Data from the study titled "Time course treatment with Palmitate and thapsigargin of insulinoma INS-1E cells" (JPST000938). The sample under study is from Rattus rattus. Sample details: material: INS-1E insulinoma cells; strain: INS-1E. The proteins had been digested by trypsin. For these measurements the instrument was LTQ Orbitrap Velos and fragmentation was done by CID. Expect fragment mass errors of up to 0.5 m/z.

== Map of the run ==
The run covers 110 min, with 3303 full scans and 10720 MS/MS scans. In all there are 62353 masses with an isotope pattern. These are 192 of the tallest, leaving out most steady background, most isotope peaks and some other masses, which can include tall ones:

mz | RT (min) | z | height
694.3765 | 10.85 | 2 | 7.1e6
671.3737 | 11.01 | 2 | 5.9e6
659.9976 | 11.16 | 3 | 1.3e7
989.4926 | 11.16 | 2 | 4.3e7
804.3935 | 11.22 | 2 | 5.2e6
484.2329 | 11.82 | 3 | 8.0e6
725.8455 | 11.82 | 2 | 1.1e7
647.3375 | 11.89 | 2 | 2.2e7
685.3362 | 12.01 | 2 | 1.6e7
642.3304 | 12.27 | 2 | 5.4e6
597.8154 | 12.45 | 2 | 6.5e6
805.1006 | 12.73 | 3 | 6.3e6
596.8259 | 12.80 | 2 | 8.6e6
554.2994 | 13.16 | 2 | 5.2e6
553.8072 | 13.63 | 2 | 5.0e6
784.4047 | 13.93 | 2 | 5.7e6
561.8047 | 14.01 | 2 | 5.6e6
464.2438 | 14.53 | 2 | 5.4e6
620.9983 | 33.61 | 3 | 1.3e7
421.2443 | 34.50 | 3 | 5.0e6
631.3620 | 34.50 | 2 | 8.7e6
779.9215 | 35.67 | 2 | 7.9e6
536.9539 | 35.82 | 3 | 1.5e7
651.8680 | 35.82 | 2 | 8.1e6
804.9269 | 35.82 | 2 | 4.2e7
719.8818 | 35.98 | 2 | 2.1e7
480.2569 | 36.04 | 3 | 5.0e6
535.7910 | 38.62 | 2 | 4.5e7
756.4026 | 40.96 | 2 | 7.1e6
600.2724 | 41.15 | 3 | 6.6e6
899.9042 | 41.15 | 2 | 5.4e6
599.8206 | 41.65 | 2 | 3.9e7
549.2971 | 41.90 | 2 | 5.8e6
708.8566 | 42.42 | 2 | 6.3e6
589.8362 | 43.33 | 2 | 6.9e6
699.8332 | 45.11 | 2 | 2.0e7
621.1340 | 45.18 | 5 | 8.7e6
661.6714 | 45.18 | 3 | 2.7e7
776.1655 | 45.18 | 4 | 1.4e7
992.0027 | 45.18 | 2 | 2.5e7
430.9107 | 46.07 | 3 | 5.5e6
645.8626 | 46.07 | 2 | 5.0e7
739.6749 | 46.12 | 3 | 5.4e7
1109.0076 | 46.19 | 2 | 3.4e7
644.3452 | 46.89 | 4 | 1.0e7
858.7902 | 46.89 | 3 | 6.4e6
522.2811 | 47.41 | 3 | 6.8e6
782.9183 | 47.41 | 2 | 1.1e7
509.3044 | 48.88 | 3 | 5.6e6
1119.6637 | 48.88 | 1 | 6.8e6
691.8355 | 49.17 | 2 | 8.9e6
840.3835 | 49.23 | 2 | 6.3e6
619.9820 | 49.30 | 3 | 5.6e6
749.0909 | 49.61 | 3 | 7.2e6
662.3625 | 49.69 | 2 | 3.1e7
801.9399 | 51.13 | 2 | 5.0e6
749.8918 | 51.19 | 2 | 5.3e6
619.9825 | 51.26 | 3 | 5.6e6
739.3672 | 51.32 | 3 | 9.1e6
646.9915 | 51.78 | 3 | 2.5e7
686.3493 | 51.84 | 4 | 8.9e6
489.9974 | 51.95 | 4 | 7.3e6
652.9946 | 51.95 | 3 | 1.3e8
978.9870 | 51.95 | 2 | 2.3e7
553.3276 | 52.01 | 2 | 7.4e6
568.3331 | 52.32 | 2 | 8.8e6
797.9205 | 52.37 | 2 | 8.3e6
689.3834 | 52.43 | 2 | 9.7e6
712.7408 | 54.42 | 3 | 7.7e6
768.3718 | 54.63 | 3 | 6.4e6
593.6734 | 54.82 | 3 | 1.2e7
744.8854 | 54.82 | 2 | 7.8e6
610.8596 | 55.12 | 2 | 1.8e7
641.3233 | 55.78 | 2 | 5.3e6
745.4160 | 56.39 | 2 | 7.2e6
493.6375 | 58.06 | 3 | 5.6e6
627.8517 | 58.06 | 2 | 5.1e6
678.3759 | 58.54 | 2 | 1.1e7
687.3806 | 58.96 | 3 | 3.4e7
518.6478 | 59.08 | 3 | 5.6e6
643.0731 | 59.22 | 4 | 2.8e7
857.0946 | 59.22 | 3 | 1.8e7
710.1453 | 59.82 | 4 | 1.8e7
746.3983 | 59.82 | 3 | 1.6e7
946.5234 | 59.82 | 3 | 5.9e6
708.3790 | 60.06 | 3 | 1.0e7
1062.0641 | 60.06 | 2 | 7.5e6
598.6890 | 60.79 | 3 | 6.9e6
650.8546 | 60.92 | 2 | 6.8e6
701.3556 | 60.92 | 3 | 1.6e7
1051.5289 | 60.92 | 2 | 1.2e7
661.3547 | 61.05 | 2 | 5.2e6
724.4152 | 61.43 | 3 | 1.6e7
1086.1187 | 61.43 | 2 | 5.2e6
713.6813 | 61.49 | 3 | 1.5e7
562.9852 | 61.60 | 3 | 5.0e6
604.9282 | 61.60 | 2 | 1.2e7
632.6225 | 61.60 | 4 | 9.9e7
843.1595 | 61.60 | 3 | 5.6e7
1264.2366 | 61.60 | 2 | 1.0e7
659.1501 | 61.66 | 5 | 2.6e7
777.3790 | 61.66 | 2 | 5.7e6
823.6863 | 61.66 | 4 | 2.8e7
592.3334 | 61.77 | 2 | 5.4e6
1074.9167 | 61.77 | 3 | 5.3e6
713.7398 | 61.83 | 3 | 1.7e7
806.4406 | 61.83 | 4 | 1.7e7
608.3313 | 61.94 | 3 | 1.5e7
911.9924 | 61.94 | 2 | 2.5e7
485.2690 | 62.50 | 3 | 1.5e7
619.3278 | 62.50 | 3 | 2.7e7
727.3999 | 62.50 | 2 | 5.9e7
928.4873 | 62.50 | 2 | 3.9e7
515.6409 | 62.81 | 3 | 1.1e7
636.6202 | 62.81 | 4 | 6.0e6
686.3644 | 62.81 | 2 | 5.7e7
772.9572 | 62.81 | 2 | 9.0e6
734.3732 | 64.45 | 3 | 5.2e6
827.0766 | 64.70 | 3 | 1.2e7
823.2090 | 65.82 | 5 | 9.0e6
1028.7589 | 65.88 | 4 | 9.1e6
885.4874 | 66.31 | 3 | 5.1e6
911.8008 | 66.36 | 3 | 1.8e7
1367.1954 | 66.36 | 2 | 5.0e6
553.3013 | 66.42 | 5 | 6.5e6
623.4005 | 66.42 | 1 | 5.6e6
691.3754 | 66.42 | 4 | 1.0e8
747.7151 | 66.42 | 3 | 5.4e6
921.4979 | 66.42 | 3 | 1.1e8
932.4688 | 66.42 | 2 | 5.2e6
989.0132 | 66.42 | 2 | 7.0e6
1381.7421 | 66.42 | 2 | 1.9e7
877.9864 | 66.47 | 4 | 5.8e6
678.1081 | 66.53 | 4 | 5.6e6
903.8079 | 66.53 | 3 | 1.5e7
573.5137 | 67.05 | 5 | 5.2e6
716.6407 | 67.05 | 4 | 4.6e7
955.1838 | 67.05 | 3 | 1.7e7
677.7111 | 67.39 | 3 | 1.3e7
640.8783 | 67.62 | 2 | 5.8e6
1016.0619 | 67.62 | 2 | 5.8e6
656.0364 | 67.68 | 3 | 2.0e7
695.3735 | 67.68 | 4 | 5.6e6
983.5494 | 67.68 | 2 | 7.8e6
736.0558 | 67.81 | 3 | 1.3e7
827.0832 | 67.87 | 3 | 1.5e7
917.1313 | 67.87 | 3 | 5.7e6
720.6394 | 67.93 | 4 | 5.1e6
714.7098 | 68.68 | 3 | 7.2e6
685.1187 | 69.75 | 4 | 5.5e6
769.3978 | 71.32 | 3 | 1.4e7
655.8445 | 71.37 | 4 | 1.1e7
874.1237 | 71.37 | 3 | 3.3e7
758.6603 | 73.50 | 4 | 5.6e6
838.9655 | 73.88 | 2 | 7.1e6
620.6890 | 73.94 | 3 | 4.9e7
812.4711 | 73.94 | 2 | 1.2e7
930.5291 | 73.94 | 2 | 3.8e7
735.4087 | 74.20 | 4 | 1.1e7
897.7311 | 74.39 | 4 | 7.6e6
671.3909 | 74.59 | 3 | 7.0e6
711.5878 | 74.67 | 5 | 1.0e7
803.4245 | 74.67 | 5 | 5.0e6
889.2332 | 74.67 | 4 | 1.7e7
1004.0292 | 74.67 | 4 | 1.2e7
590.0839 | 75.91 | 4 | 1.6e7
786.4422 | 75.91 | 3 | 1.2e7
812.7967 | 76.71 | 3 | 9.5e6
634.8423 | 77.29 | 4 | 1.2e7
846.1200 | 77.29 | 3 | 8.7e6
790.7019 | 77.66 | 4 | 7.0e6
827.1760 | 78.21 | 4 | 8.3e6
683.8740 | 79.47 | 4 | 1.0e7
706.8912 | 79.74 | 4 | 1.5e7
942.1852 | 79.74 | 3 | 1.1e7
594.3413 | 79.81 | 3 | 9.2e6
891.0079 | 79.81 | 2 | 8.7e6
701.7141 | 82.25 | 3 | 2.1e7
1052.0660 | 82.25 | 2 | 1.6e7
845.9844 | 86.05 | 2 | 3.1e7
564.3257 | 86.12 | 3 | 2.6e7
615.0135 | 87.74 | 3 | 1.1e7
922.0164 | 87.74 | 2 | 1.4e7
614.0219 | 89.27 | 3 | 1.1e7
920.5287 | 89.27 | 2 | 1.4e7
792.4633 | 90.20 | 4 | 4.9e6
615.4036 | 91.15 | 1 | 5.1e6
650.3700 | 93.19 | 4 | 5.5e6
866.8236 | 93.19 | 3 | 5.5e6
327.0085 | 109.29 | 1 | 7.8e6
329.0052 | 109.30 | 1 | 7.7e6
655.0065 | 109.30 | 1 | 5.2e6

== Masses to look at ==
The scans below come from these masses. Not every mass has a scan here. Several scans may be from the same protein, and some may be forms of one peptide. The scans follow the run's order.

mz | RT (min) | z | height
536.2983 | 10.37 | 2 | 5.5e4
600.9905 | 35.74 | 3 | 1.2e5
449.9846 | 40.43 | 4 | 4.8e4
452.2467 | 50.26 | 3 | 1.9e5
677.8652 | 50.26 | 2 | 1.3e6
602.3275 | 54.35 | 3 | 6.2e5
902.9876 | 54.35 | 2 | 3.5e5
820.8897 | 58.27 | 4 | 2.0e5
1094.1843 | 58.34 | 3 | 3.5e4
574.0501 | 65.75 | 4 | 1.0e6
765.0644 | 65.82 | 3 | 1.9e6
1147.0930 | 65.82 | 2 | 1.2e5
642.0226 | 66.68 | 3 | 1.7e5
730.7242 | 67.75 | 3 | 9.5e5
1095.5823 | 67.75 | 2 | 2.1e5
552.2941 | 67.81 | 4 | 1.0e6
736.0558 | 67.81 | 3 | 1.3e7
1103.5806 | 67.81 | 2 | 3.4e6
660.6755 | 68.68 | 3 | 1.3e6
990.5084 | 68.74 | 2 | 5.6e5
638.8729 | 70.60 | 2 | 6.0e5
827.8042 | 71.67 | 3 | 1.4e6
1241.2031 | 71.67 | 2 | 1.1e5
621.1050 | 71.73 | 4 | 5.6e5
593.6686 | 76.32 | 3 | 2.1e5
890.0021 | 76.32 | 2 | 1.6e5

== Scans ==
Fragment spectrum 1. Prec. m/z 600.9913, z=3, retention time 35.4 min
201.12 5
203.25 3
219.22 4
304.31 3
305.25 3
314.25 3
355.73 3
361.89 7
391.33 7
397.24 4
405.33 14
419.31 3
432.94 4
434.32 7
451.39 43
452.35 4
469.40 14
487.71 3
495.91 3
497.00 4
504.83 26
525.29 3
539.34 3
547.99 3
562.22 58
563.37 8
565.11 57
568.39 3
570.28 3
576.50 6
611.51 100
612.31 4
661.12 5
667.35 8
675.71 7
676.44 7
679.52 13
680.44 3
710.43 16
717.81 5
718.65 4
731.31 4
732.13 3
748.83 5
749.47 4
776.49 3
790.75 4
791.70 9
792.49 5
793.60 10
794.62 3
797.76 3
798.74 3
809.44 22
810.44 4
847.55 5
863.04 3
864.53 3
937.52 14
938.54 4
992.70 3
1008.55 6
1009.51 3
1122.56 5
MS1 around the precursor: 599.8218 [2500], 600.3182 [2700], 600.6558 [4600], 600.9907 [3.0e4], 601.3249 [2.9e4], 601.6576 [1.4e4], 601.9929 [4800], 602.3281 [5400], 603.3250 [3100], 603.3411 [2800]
Proposed peptides:
#1 [iTRAQ8plex]-EM[Oxidation]EVQANVEK[iTRAQ8plex] (0.99)
Source protein: Plexin-A1 (Plxna1, A0A8I6AGW9, Rattus norvegicus)
Interpreted peaks: 405.33 [b_4^2+] | 432.94 [y_5^2+] | 451.39 [y_1] | 452.35 [y_1 isotope] | 469.40 [b_5^2+] | 497.00 [y_6^2+] | 504.83 [b_6^2+] | 562.22 [b_7^2+] | 611.51 [b_8^2+] | 679.52 [y_3] | 680.44 [y_3 isotope] | 710.43 [b_3] | 776.49 [y_4-17] | 793.60 [y_4] | 794.62 [y_4 isotope] | 809.44 [b_4] | 810.44 [b_4 isotope] | 847.55 [y_5-17] | 864.53 [y_5] | 937.52 [b_5] | 938.54 [b_5 isotope] | 992.70 [y_6] | 1008.55 [b_6] | 1009.51 [b_6 isotope] | 1122.56 [b_7]

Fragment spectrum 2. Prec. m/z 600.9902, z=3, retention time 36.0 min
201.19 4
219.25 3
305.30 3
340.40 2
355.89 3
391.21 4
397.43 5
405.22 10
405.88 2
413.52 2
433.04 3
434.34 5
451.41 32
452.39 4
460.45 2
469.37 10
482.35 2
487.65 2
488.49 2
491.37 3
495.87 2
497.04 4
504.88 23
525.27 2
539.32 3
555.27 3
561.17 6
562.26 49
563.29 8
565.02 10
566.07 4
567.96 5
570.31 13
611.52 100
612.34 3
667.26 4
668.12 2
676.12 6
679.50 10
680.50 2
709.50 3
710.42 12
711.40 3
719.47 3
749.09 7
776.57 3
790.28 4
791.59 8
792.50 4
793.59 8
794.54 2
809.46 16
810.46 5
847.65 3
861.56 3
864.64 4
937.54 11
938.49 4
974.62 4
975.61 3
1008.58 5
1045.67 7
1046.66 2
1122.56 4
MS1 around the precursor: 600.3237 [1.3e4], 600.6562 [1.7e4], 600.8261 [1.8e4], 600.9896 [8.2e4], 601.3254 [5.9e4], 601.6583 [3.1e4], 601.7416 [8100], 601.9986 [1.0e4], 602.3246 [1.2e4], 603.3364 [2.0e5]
The same precursor as scan 1. The peaks in common include scan 1's b_7, b_7^2+, b_8^2+, y_1, y_3, y_4, y_5 and y_6^2+.
Proposed peptides:
#1 [iTRAQ8plex]-EM[Oxidation]EVQANVEK[iTRAQ8plex] (0.99)
Source protein: Plexin-A1 (Plxna1, A0A8I6AGW9, Rattus norvegicus)
Interpreted peaks: 405.22 [b_4^2+] | 451.41 [y_1] | 452.39 [y_1 isotope] | 469.37 [b_5^2+] | 497.04 [y_6^2+] | 504.88 [b_6^2+] | 562.26 [b_7^2+] | 611.52 [b_8^2+] | 679.50 [y_3] | 680.50 [y_3 isotope] | 710.42 [b_3] | 711.40 [b_3 isotope] | 793.59 [y_4] | 794.54 [y_4 isotope] | 809.46 [b_4] | 810.46 [b_4 isotope] | 864.64 [y_5] | 937.54 [b_5] | 938.49 [b_5 isotope] | 974.62 [y_6-18] | 1008.58 [b_6] | 1122.56 [b_7]

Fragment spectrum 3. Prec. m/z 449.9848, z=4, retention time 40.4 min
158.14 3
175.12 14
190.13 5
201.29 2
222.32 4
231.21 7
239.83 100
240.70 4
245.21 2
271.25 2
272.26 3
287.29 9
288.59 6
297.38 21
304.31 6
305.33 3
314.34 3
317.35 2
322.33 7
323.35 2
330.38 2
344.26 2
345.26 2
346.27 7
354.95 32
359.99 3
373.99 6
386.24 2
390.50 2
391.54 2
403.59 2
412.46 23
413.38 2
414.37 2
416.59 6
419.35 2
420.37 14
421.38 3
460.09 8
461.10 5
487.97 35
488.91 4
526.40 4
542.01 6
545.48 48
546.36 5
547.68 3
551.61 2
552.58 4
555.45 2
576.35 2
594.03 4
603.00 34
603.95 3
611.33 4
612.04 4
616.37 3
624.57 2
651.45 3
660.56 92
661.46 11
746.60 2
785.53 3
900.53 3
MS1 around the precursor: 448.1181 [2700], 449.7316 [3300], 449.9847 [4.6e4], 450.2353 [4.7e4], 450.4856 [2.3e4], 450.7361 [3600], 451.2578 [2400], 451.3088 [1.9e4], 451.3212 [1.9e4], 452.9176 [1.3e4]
Proposed peptides:
#1 [iTRAQ8plex]-DRGIIDDDDFRR (0.99)
Source protein: RNA uridylyltransferase (Tut7, A0A8I6GE00, Rattus norvegicus)
Interpreted peaks: 175.12 [y_1] | 239.83 [y_3^2+] | 297.38 [y_4^2+] | 354.95 [y_5^2+] | 412.46 [y_6^2+] | 420.37 [b_1] | 421.38 [b_1 isotope] | 487.97 [b_6^2+] | 526.40 [y_8^2+] | 545.48 [b_7^2+] | 603.00 [b_8^2+] | 611.33 [y_10^2+] | 616.37 [b_3-17] | 660.56 [b_9^2+]

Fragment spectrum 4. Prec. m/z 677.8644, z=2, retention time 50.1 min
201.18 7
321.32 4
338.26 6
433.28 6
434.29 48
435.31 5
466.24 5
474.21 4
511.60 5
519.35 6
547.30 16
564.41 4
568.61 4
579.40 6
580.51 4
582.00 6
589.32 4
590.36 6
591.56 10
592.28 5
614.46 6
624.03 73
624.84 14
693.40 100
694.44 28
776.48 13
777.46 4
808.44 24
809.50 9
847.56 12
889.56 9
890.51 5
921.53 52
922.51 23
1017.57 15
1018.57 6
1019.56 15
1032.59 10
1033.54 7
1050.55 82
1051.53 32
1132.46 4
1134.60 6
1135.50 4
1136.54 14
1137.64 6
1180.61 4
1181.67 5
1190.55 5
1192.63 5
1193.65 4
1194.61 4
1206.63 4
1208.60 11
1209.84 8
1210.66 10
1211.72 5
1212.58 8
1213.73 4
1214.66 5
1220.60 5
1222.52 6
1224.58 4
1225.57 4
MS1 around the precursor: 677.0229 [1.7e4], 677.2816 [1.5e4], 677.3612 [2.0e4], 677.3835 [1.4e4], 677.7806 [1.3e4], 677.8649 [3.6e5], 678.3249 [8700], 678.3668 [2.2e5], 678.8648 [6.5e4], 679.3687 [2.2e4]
Proposed peptides:
#1 [iTRAQ8plex]-ELDNLQYR (0.99)
Source protein: Serine/threonine-protein kinase TAO1 (Taok1, O88664, Rattus norvegicus) (or a close relative)
Interpreted peaks: 338.26 [y_2] | 434.29 [b_1] | 435.31 [b_1 isotope] | 466.24 [y_3] | 519.35 [a_2] | 547.30 [b_2] | 579.40 [y_4] | 693.40 [y_5] | 694.44 [y_5 isotope] | 776.48 [b_4] | 777.46 [b_4 isotope] | 808.44 [y_6] | 809.50 [y_6 isotope] | 889.56 [b_5] | 890.51 [b_5 isotope] | 921.53 [y_7] | 922.51 [y_7 isotope] | 1017.57 [b_6] | 1018.57 [b_6 isotope] | 1180.61 [b_7]

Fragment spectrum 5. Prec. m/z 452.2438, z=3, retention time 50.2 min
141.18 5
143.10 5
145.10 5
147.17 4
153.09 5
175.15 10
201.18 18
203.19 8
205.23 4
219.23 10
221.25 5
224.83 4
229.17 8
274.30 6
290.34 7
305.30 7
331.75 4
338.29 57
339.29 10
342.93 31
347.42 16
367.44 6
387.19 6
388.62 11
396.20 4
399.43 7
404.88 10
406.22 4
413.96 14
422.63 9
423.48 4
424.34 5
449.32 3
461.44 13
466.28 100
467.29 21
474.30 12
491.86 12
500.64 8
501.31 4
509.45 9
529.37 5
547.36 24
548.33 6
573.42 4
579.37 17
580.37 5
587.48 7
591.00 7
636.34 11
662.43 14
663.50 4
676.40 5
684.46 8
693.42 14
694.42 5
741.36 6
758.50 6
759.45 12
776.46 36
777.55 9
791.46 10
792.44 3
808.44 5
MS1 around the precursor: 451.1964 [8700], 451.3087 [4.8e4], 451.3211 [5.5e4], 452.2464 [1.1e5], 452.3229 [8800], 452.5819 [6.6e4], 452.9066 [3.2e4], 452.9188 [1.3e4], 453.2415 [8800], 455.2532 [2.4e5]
Same neutral mass as scan 4, in a different charge state and at about the same time. Recurring here: that scan's b_2, b_4, y_2, y_3, y_4, y_5 and y_6.
Proposed peptides:
#1 [iTRAQ8plex]-ELDNLQYR (0.90)
Source protein: Serine/threonine-protein kinase TAO1 (Taok1, O88664, Rattus norvegicus) (or a close relative)
Interpreted peaks: 175.15 [y_1] | 290.34 [y_4^2+] | 338.29 [y_2] | 347.42 [y_5^2+] | 388.62 [b_4^2+] | 404.88 [y_6^2+] | 461.44 [y_7^2+] | 466.28 [y_3] | 467.29 [y_3 isotope] | 509.45 [b_6^2+] | 529.37 [b_2-18] | 547.36 [b_2] | 548.33 [b_2 isotope] | 579.37 [y_4] | 580.37 [y_4 isotope] | 591.00 [b_7^2+] | 662.43 [b_3] | 663.50 [b_3 isotope] | 676.40 [y_5-17] | 693.42 [y_5] | 694.42 [y_5 isotope] | 759.45 [b_4-17] | 776.46 [b_4] | 777.55 [b_4 isotope] | 791.46 [y_6-17] | 792.44 [y_6-17 isotope] | 808.44 [y_6]

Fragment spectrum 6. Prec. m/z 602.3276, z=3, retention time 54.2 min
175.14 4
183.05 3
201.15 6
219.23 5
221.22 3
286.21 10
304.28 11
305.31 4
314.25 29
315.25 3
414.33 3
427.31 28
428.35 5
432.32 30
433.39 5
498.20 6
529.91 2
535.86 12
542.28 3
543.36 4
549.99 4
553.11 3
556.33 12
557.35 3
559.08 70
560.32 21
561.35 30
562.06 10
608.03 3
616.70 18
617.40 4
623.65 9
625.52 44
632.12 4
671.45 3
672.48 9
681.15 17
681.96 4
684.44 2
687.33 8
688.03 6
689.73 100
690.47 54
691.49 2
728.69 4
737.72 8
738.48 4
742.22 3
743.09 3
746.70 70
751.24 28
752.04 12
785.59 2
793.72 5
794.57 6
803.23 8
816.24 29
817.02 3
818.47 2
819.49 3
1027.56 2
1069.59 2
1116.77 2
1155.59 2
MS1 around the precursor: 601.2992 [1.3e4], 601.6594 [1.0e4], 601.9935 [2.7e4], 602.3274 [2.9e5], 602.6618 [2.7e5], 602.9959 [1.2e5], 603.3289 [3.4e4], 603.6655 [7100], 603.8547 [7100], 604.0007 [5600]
Proposed peptides:
#1 [Acetyl]-SALLEQK[iTRAQ8plex]EQQER (0.99)
Source protein: Ankrd40 protein (Ankrd40, A0A9K3Y7U6, Rattus norvegicus)
Interpreted peaks: 175.14 [y_1] | 183.05 [b_2-18] | 201.15 [b_2] | 286.21 [a_3 or y_2-18] | 304.28 [y_2] | 314.25 [b_3] | 414.33 [y_3-18] | 427.31 [b_4] | 428.35 [b_4 isotope] | 432.32 [y_3] | 433.39 [y_3 isotope] | 535.86 [y_10^3+] | 542.28 [y_4-18] | 543.36 [y_4-17] | 556.33 [b_5] | 557.35 [b_5 isotope] | 559.08 [b_7^2+] | 560.32 [y_4] | 561.35 [y_6^2+] | 623.65 [b_8^2+] | 625.52 [y_7^2+] | 671.45 [y_5-18] | 681.15 [y_8-18^2+] | 684.44 [b_6] | 687.33 [b_9^2+] | 689.73 [y_8^2+] | 746.70 [y_9^2+] | 751.24 [b_10^2+] | 803.23 [y_10^2+] | 816.24 [b_11^2+] | 1116.77 [b_7]

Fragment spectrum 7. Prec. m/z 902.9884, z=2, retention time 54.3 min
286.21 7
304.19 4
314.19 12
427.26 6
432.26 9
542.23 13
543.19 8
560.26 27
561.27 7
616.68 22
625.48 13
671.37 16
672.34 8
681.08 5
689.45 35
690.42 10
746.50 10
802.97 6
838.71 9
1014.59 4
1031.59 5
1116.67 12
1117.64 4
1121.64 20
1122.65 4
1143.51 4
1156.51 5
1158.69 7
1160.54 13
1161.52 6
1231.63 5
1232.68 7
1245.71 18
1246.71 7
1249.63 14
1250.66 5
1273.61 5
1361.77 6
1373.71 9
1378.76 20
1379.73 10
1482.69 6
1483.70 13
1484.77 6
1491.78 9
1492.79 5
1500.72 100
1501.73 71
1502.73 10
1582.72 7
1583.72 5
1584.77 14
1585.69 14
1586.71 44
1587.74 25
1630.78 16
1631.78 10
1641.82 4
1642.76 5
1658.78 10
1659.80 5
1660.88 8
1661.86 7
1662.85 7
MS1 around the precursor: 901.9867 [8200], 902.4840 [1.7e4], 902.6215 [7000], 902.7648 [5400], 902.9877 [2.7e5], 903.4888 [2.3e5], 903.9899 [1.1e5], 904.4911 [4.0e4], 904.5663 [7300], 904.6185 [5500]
The same neutral mass as scan 6, in a different charge state and at about the same time. The peaks in common include scan 6's b_4, b_7, y_2, y_3, y_4, y_7^2+, y_9^2+ and y_10^2+.
Proposed peptides:
#1 [Acetyl]-SALLEQK[iTRAQ8plex]EQQER (0.99)
Source protein: Ankrd40 protein (Ankrd40, A0A9K3Y7U6, Rattus norvegicus)
Interpreted peaks: 304.19 [y_2] | 314.19 [b_3] | 427.26 [b_4] | 432.26 [y_3] | 542.23 [y_4-18] | 560.26 [y_4] | 561.27 [y_4 isotope] | 625.48 [y_7^2+] | 671.37 [y_5-18] | 689.45 [y_5] | 690.42 [y_5 isotope] | 746.50 [y_9^2+] | 802.97 [y_10^2+] | 838.71 [y_11^2+] | 1116.67 [b_7] | 1117.64 [b_7 isotope] | 1121.64 [y_6] | 1122.65 [y_6 isotope] | 1231.63 [y_7-18] | 1232.68 [y_7-17] | 1245.71 [b_8] | 1246.71 [b_8 isotope] | 1249.63 [y_7] | 1250.66 [y_7 isotope] | 1361.77 [y_8-17] | 1373.71 [b_9] | 1378.76 [y_8] | 1379.73 [y_8 isotope] | 1491.78 [y_9] | 1492.79 [y_9 isotope] | 1630.78 [b_11] | 1631.78 [b_11 isotope]

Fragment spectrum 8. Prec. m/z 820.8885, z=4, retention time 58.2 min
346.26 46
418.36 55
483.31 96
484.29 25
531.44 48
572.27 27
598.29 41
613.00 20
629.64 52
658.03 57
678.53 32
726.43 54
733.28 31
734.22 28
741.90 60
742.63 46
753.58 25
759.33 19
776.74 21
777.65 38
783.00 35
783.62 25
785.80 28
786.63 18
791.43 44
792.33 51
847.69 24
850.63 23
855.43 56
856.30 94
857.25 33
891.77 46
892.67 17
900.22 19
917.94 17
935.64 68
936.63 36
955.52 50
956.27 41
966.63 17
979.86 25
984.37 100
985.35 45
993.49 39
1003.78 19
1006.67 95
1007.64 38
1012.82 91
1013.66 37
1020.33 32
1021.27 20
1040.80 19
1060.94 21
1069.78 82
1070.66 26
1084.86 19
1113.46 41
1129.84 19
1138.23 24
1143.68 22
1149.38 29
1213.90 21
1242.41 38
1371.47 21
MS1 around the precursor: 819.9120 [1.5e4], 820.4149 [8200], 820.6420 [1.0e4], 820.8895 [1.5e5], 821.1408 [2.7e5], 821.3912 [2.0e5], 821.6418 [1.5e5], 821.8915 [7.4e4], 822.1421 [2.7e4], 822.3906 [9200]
Proposed peptides:
#1 [iTRAQ8plex]-LLFQEAHNGPAVEAQEEEEEQDHGGGR (0.99)
Source protein: Serine/threonine-protein kinase TAO1 (Taok1, O88664, Rattus norvegicus)
Interpreted peaks: 346.26 [y_4] | 418.36 [b_1] | 483.31 [y_5] | 484.29 [y_5 isotope] | 531.44 [b_2] | 572.27 [b_7^2+] | 598.29 [y_6] | 629.64 [b_8^2+] | 658.03 [b_9^2+] | 678.53 [b_3] | 726.43 [y_7] | 759.33 [y_21^3+] | 783.00 [y_22^3+] | 785.80 [y_14^2+] | 791.43 [b_12^2+] | 850.63 [y_15^2+] | 855.43 [y_8] | 856.30 [b_13^2+] | 891.77 [b_14^2+] | 900.22 [y_16^2+] | 935.64 [b_5 or y_17^2+] | 955.52 [b_15^2+] | 984.37 [y_9 or y_18^2+] | 1006.67 [b_6] | 1007.64 [b_6 isotope] | 1012.82 [y_19^2+] | 1020.33 [b_16^2+] | 1069.78 [y_20^2+] | 1084.86 [b_17^2+] | 1113.46 [y_10] | 1138.23 [y_21^2+] | 1143.68 [b_7] | 1149.38 [b_18^2+] | 1213.90 [b_19^2+] | 1242.41 [y_11] | 1371.47 [y_12]

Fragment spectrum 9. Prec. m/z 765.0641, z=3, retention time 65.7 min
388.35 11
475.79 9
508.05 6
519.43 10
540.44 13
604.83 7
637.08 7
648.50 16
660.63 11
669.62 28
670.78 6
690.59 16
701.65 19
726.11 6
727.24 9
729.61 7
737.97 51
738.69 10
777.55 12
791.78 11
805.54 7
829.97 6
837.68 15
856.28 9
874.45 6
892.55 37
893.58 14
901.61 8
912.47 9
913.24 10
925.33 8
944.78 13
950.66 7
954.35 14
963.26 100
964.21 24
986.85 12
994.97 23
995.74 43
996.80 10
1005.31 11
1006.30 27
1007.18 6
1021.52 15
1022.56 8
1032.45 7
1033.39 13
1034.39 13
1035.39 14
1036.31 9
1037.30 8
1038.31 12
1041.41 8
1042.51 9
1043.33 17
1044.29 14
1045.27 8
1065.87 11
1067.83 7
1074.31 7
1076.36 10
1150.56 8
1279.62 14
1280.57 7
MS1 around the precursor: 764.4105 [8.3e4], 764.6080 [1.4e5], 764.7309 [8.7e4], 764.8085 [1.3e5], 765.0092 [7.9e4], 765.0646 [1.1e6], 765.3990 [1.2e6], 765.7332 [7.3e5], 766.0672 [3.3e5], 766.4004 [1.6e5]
Proposed peptides:
#1 [iTRAQ8plex]-TLEEDEEELFK[iTRAQ8plex]M[Oxidation]R (0.99)
Source protein: RAN binding protein 1 (Ranbp1, D4A2G9, Rattus norvegicus)
Interpreted peaks: 508.05 [y_5^2+] | 519.43 [b_2] | 637.08 [y_7^2+] | 648.50 [b_3] | 701.65 [y_8^2+] | 777.55 [b_4] | 874.45 [b_5-18] | 892.55 [b_5] | 893.58 [b_5 isotope] | 901.61 [y_4] | 944.78 [y_12^2+] | 986.85 [b_11^2+] | 1021.52 [b_6] | 1022.56 [b_6 isotope] | 1150.56 [b_7] | 1279.62 [b_8] | 1280.57 [b_8 isotope]

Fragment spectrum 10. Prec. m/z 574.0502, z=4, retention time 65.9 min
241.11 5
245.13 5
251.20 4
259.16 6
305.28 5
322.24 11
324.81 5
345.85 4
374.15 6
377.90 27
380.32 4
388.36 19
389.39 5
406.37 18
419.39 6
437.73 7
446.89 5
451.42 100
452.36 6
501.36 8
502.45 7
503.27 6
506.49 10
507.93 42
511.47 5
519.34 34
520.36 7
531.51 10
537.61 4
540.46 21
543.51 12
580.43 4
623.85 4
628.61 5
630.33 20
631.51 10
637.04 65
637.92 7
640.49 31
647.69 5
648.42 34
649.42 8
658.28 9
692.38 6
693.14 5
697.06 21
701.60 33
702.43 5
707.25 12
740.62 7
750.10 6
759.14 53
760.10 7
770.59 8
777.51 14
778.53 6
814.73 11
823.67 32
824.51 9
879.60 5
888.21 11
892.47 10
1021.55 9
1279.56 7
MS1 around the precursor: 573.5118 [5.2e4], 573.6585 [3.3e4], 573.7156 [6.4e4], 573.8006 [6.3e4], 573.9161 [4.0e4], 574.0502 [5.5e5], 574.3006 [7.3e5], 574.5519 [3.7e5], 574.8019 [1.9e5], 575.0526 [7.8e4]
The same neutral mass as scan 9, in a different charge state and at about the same time. Recurring here: that scan's b_3, b_4, b_5, b_6, b_8, y_5^2+, y_7^2+ and y_8^2+.
Proposed peptides:
#1 [iTRAQ8plex]-TLEEDEEELFK[iTRAQ8plex]M[Oxidation]R (0.99)
Source protein: RAN binding protein 1 (Ranbp1, D4A2G9, Rattus norvegicus)
Interpreted peaks: 322.24 [y_2] | 377.90 [y_3^2+] | 406.37 [b_1] | 451.42 [y_4^2+] | 501.36 [b_2-18] | 506.49 [y_9^3+] | 507.93 [y_5^2+] | 511.47 [b_6^2+] | 519.34 [b_2] | 520.36 [b_2 isotope] | 630.33 [y_12^3+ or b_3-18] | 637.04 [y_7^2+] | 640.49 [b_8^2+] | 648.42 [b_3] | 649.42 [b_3 isotope] | 692.38 [y_8-18^2+] | 697.06 [b_9^2+] | 701.60 [y_8^2+] | 759.14 [y_9^2+] | 770.59 [b_10^2+] | 777.51 [b_4] | 778.53 [b_4 isotope] | 823.67 [y_10^2+] | 888.21 [y_11^2+] | 892.47 [b_5] | 1021.55 [b_6] | 1279.56 [b_8]

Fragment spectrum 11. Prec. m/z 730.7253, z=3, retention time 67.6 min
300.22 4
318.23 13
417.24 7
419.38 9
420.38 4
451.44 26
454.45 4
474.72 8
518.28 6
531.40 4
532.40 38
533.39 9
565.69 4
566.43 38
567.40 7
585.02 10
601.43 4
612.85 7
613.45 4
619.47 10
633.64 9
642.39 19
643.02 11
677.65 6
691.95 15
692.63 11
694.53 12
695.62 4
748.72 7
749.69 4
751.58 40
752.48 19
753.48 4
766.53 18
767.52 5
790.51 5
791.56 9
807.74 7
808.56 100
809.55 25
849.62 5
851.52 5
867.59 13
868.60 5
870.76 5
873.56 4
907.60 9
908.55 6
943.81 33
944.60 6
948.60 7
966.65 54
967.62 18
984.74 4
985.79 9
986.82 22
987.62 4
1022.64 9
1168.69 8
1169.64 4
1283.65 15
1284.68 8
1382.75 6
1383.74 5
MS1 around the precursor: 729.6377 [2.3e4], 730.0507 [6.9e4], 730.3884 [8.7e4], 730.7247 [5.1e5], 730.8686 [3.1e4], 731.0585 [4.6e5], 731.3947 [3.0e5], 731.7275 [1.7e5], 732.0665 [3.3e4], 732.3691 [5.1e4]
Proposed peptides:
#1 [iTRAQ8plex]-NISFTVW[Oxidation]DVGGQDK[iTRAQ8plex] (0.90)
Source protein: ADP-ribosylation factor 1 (Arf1, P84079, Rattus norvegicus) (or a close relative)
Interpreted peaks: 419.38 [b_1] | 451.44 [y_1] | 454.45 [y_6^2+] | 532.40 [b_2] | 533.39 [b_2 isotope] | 566.43 [y_2] | 567.40 [y_2 isotope] | 585.02 [b_7^2+] | 601.43 [b_3-18] | 612.85 [y_8^2+] | 619.47 [b_3] | 633.64 [b_8-18^2+] | 642.39 [b_8^2+] | 691.95 [b_9^2+] | 694.53 [y_3] | 695.62 [y_3 isotope] | 751.58 [y_4] | 752.48 [y_4 isotope] | 766.53 [b_4] | 767.52 [b_4 isotope] | 790.51 [y_5-18] | 791.56 [y_5-17] | 808.56 [y_5] | 809.55 [y_5 isotope] | 849.62 [b_5-18] | 867.59 [b_5] | 868.60 [b_5 isotope] | 870.76 [b_13^2+] | 907.60 [y_6] | 908.55 [y_6 isotope] | 948.60 [b_6-18] | 966.65 [b_6] | 967.62 [b_6 isotope] | 1022.64 [y_7] | 1168.69 [b_7] | 1169.64 [b_7 isotope] | 1283.65 [b_8] | 1284.68 [b_8 isotope] | 1382.75 [b_9] | 1383.74 [b_9 isotope]

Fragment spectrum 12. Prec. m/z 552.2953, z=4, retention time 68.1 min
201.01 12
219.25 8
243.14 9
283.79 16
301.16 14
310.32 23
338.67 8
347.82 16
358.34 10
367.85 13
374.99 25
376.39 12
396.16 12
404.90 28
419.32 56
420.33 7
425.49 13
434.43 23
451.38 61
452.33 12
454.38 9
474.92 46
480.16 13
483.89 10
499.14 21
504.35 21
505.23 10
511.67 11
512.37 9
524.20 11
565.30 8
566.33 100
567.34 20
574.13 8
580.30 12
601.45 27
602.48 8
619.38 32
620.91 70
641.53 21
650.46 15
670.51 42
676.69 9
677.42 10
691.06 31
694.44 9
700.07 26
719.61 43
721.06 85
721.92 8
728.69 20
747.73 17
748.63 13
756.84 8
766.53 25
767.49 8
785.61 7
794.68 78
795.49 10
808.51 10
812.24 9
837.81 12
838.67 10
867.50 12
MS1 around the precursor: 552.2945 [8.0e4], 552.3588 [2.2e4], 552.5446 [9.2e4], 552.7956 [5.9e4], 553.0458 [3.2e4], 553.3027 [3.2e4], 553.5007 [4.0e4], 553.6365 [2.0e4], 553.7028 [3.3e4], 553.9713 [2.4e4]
Relative to scan 11, the neutral mass is about 16.00 Da heavier. The peaks in common include scan 11's b_1, b_3, b_4, b_5, y_1, y_2, y_3 and y_5. Moved by the same mass, divided by the ion's charge: that scan's b_8^2+ to 650.46, b_9^2+ to 700.07, y_8^2+ to 620.91.
Proposed peptides:
#1 [iTRAQ8plex]-NISFTVW[Dioxidation]DVGGQDK[iTRAQ8plex] (0.90)
Source protein: ADP-ribosylation factor 1 (Arf1, P84079, Rattus norvegicus) (or a close relative)
Interpreted peaks: 376.39 [y_4^2+] | 404.90 [y_5^2+] | 419.32 [b_1] | 420.33 [b_1 isotope] | 451.38 [y_1] | 452.33 [y_1 isotope] | 504.35 [a_2] | 566.33 [y_2] | 567.34 [y_2 isotope] | 601.45 [b_3-18] | 619.38 [b_3] | 620.91 [y_8^2+] | 641.53 [b_8-18^2+] | 650.46 [b_8^2+] | 670.51 [y_9^2+] | 677.42 [y_3-17] | 691.06 [b_9-18^2+] | 694.44 [y_3] | 700.07 [b_9^2+] | 719.61 [b_10-18^2+] | 721.06 [y_10^2+] | 728.69 [b_10^2+] | 756.84 [b_11^2+] | 766.53 [b_4] | 767.49 [b_4 isotope] | 785.61 [y_11-18^2+] | 794.68 [y_11^2+] | 808.51 [y_5] | 867.50 [b_5]

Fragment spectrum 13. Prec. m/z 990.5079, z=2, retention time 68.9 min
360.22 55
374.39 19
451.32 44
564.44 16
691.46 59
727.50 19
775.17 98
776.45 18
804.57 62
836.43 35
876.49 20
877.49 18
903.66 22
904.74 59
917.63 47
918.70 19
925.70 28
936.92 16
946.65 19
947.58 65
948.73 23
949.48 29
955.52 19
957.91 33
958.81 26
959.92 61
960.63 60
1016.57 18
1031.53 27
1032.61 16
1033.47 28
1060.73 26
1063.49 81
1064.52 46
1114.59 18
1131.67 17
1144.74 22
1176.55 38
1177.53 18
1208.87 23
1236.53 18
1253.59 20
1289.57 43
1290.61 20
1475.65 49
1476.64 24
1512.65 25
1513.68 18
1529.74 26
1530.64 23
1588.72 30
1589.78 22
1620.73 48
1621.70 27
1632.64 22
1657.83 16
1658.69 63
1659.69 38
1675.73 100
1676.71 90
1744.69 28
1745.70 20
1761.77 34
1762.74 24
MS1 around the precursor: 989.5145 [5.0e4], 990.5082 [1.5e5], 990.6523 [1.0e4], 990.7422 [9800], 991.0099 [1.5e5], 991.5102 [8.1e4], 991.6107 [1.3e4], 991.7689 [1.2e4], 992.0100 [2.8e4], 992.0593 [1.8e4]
Proposed peptides:
#1 [iTRAQ8plex]-SLGELINIC[Carbamidomethyl]SNDGQR (0.99)
Source protein: ATP-binding cassette sub-family C member 5 (Abcc5, Q9QYM0, Rattus norvegicus)
Interpreted peaks: 360.22 [y_3] | 691.46 [b_4] | 776.45 [a_5] | 804.57 [b_5] | 836.43 [y_7] | 917.63 [b_6] | 918.70 [b_6 isotope] | 949.48 [y_8] | 1031.53 [b_7] | 1032.61 [b_7 isotope] | 1063.49 [y_9] | 1064.52 [y_9 isotope] | 1144.74 [b_8] | 1176.55 [y_10] | 1177.53 [y_10 isotope] | 1289.57 [y_11] | 1290.61 [y_11 isotope] | 1475.65 [y_13] | 1476.64 [y_13 isotope] | 1588.72 [y_14] | 1589.78 [y_14 isotope] | 1620.73 [b_12] | 1621.70 [b_12 isotope]

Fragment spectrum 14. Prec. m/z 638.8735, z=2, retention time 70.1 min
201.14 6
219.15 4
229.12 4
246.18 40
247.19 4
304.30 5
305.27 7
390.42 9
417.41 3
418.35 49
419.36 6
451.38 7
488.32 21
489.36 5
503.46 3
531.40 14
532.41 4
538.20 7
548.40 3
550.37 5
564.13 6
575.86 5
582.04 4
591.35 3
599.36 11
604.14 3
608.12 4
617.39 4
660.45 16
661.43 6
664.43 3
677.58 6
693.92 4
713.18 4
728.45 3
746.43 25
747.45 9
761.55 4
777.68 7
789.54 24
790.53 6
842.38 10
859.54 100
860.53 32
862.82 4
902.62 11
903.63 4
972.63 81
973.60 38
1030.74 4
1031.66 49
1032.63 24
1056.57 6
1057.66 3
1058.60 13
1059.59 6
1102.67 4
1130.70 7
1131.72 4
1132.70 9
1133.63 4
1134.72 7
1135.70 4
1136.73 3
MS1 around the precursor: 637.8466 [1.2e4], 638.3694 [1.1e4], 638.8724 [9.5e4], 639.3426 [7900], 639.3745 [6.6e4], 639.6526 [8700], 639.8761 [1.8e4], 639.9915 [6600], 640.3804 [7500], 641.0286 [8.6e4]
Proposed peptides:
#1 [iTRAQ8plex]-ILEEIEAR (0.99)
Source protein: GC-rich sequence DNA-binding factor 2 (Gcfc2, A0A8I6AVA2, Rattus norvegicus)
Interpreted peaks: 229.12 [y_2-17] | 246.18 [y_2] | 390.42 [a_1] | 418.35 [b_1] | 419.36 [b_1 isotope] | 488.32 [y_4] | 489.36 [y_4 isotope] | 503.46 [a_2] | 531.40 [b_2] | 532.41 [b_2 isotope] | 599.36 [y_5-18] | 617.39 [y_5] | 660.45 [b_3] | 661.43 [b_3 isotope] | 728.45 [y_6-18] | 746.43 [y_6] | 747.45 [y_6 isotope] | 761.55 [a_4] | 789.54 [b_4] | 790.53 [b_4 isotope] | 842.38 [y_7-17] | 859.54 [y_7] | 860.53 [y_7 isotope] | 902.62 [b_5] | 903.63 [b_5 isotope] | 1031.66 [b_6] | 1032.63 [b_6 isotope] | 1102.67 [b_7]

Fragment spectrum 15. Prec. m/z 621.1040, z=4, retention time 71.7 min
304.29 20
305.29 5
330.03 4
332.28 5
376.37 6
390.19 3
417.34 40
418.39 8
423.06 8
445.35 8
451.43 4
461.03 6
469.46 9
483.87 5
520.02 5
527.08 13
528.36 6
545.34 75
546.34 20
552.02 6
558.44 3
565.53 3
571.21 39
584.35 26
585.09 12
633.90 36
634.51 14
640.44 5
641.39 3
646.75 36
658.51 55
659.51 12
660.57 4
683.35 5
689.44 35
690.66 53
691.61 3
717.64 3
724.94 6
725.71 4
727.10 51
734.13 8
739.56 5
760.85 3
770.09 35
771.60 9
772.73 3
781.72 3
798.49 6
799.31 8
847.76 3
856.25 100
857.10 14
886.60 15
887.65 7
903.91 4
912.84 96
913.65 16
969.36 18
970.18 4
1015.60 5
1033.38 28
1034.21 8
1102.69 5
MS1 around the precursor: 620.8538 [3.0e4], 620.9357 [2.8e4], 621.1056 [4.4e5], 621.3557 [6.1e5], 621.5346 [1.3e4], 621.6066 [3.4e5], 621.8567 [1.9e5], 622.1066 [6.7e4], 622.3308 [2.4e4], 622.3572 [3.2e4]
Proposed peptides:
#1 [iTRAQ8plex]-AEK[iTRAQ8plex]TEVLSEDLLQIER (0.99)
Source protein: Rho GTPase-activating protein 17 (Arhgap17, Q99N37, Rattus norvegicus)
Interpreted peaks: 304.29 [y_2] | 376.37 [b_1] | 417.34 [y_3] | 418.39 [y_3 isotope] | 469.46 [b_3^2+] | 520.02 [b_4^2+] | 528.36 [y_4-17] | 545.34 [y_4] | 546.34 [y_4 isotope] | 552.02 [y_9^2+] | 584.35 [b_5^2+] | 633.90 [b_6^2+] | 640.44 [y_5-18] | 658.51 [y_5] | 659.51 [y_5 isotope] | 690.66 [b_7^2+] | 734.13 [b_8^2+] | 771.60 [y_6] | 772.73 [y_6 isotope] | 798.49 [b_9^2+] | 856.25 [b_10^2+] | 886.60 [y_7] | 887.65 [y_7 isotope] | 912.84 [b_11^2+] | 969.36 [b_12^2+] | 1015.60 [y_8] | 1033.38 [b_13^2+] | 1102.69 [y_9]

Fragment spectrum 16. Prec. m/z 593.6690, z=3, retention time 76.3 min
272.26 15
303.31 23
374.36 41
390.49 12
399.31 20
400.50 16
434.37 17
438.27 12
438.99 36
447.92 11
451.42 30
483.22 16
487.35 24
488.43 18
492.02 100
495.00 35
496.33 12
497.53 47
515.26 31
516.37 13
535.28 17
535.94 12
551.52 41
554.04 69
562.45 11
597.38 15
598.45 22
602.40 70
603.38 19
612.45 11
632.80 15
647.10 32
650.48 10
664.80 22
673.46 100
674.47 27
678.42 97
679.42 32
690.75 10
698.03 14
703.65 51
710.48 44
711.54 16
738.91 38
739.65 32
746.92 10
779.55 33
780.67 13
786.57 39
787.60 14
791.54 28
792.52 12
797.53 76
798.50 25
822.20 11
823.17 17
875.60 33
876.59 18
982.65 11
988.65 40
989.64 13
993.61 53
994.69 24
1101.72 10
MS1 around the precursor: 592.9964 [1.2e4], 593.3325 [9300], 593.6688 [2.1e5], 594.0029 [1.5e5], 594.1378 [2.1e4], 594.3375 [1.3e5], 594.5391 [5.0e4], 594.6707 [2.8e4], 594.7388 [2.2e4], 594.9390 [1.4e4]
Proposed peptides:
#1 [iTRAQ8plex]-EYLSPVLADLAQR (0.99)
Source protein: Ribosome-releasing factor 2, mitochondrial (Gfm2, Q5BJP6, Rattus norvegicus)
Interpreted peaks: 303.31 [y_2] | 374.36 [y_3] | 434.37 [b_1] | 487.35 [y_4] | 492.02 [y_9^2+] | 497.53 [b_6^2+] | 535.28 [y_10^2+] | 554.04 [b_7^2+] | 597.38 [b_2] | 602.40 [y_5] | 603.38 [y_5 isotope] | 647.10 [b_9^2+] | 673.46 [y_6 or y_12^2+] | 703.65 [b_10^2+] | 710.48 [b_3] | 711.54 [b_3 isotope] | 738.91 [b_11^2+] | 779.55 [b_4-18] | 780.67 [b_4-18 isotope] | 786.57 [y_7] | 787.60 [y_7 isotope] | 797.53 [b_4] | 798.50 [b_4 isotope] | 982.65 [y_9] | 993.61 [b_6] | 994.69 [b_6 isotope]

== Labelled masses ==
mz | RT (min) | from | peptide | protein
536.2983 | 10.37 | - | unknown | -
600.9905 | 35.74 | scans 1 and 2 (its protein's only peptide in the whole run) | [iTRAQ8plex]-EM[Oxidation]EVQANVEK[iTRAQ8plex] | Plxna1 (rests on one peptide)
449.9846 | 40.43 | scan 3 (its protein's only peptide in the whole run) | [iTRAQ8plex]-DRGIIDDDDFRR | Tut7 (rests on one peptide)
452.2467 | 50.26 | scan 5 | [iTRAQ8plex]-ELDNLQYR | Taok1 (or a close relative)
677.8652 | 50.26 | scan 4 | [iTRAQ8plex]-ELDNLQYR | Taok1 (or a close relative)
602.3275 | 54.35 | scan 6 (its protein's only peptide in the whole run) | [Acetyl]-SALLEQK[iTRAQ8plex]EQQER | Ankrd40 (rests on one peptide)
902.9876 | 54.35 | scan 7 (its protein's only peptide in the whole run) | [Acetyl]-SALLEQK[iTRAQ8plex]EQQER | Ankrd40 (rests on one peptide)
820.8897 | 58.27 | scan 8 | [iTRAQ8plex]-LLFQEAHNGPAVEAQEEEEEQDHGGGR | Taok1
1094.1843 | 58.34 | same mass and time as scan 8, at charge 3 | [iTRAQ8plex]-LLFQEAHNGPAVEAQEEEEEQDHGGGR | Taok1
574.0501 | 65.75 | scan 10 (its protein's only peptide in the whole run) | [iTRAQ8plex]-TLEEDEEELFK[iTRAQ8plex]M[Oxidation]R | Ranbp1 (rests on one peptide)
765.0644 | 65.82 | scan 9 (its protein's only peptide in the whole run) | [iTRAQ8plex]-TLEEDEEELFK[iTRAQ8plex]M[Oxidation]R | Ranbp1 (rests on one peptide)
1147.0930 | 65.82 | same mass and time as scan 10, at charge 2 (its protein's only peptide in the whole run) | [iTRAQ8plex]-TLEEDEEELFK[iTRAQ8plex]M[Oxidation]R | Ranbp1 (rests on one peptide)
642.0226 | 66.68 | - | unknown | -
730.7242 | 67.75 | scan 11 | [iTRAQ8plex]-NISFTVW[Oxidation]DVGGQDK[iTRAQ8plex] | Arf1 (or a close relative)
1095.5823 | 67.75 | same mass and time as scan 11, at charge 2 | [iTRAQ8plex]-NISFTVW[Oxidation]DVGGQDK[iTRAQ8plex] | Arf1 (or a close relative)
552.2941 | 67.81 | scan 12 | [iTRAQ8plex]-NISFTVW[Dioxidation]DVGGQDK[iTRAQ8plex] | Arf1 (or a close relative)
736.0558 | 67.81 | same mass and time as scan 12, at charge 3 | [iTRAQ8plex]-NISFTVW[Dioxidation]DVGGQDK[iTRAQ8plex] | Arf1 (or a close relative)
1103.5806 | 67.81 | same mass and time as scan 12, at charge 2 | [iTRAQ8plex]-NISFTVW[Dioxidation]DVGGQDK[iTRAQ8plex] | Arf1 (or a close relative)
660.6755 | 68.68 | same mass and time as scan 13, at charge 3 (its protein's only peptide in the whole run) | [iTRAQ8plex]-SLGELINIC[Carbamidomethyl]SNDGQR | Abcc5 (rests on one peptide)
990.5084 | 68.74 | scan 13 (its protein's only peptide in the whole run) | [iTRAQ8plex]-SLGELINIC[Carbamidomethyl]SNDGQR | Abcc5 (rests on one peptide)
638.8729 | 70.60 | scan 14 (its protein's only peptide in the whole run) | [iTRAQ8plex]-ILEEIEAR | Gcfc2 (rests on one peptide)
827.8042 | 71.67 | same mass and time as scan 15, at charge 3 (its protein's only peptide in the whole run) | [iTRAQ8plex]-AEK[iTRAQ8plex]TEVLSEDLLQIER | Arhgap17 (rests on one peptide)
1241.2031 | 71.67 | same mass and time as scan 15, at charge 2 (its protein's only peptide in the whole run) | [iTRAQ8plex]-AEK[iTRAQ8plex]TEVLSEDLLQIER | Arhgap17 (rests on one peptide)
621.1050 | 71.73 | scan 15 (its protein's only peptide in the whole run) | [iTRAQ8plex]-AEK[iTRAQ8plex]TEVLSEDLLQIER | Arhgap17 (rests on one peptide)
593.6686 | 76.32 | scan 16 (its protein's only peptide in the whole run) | [iTRAQ8plex]-EYLSPVLADLAQR | Gfm2 (rests on one peptide)
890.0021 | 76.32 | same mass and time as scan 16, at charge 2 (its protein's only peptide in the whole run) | [iTRAQ8plex]-EYLSPVLADLAQR | Gfm2 (rests on one peptide)

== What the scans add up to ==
- Scans 4, 5 and 8: 2 peptides of Serine/threonine-protein kinase TAO1 (Taok1, O88664, Rattus norvegicus). These scans cover residues 303-310 and 315-341 of its 1001 residues. 1 of the peptides could also come from a close relative.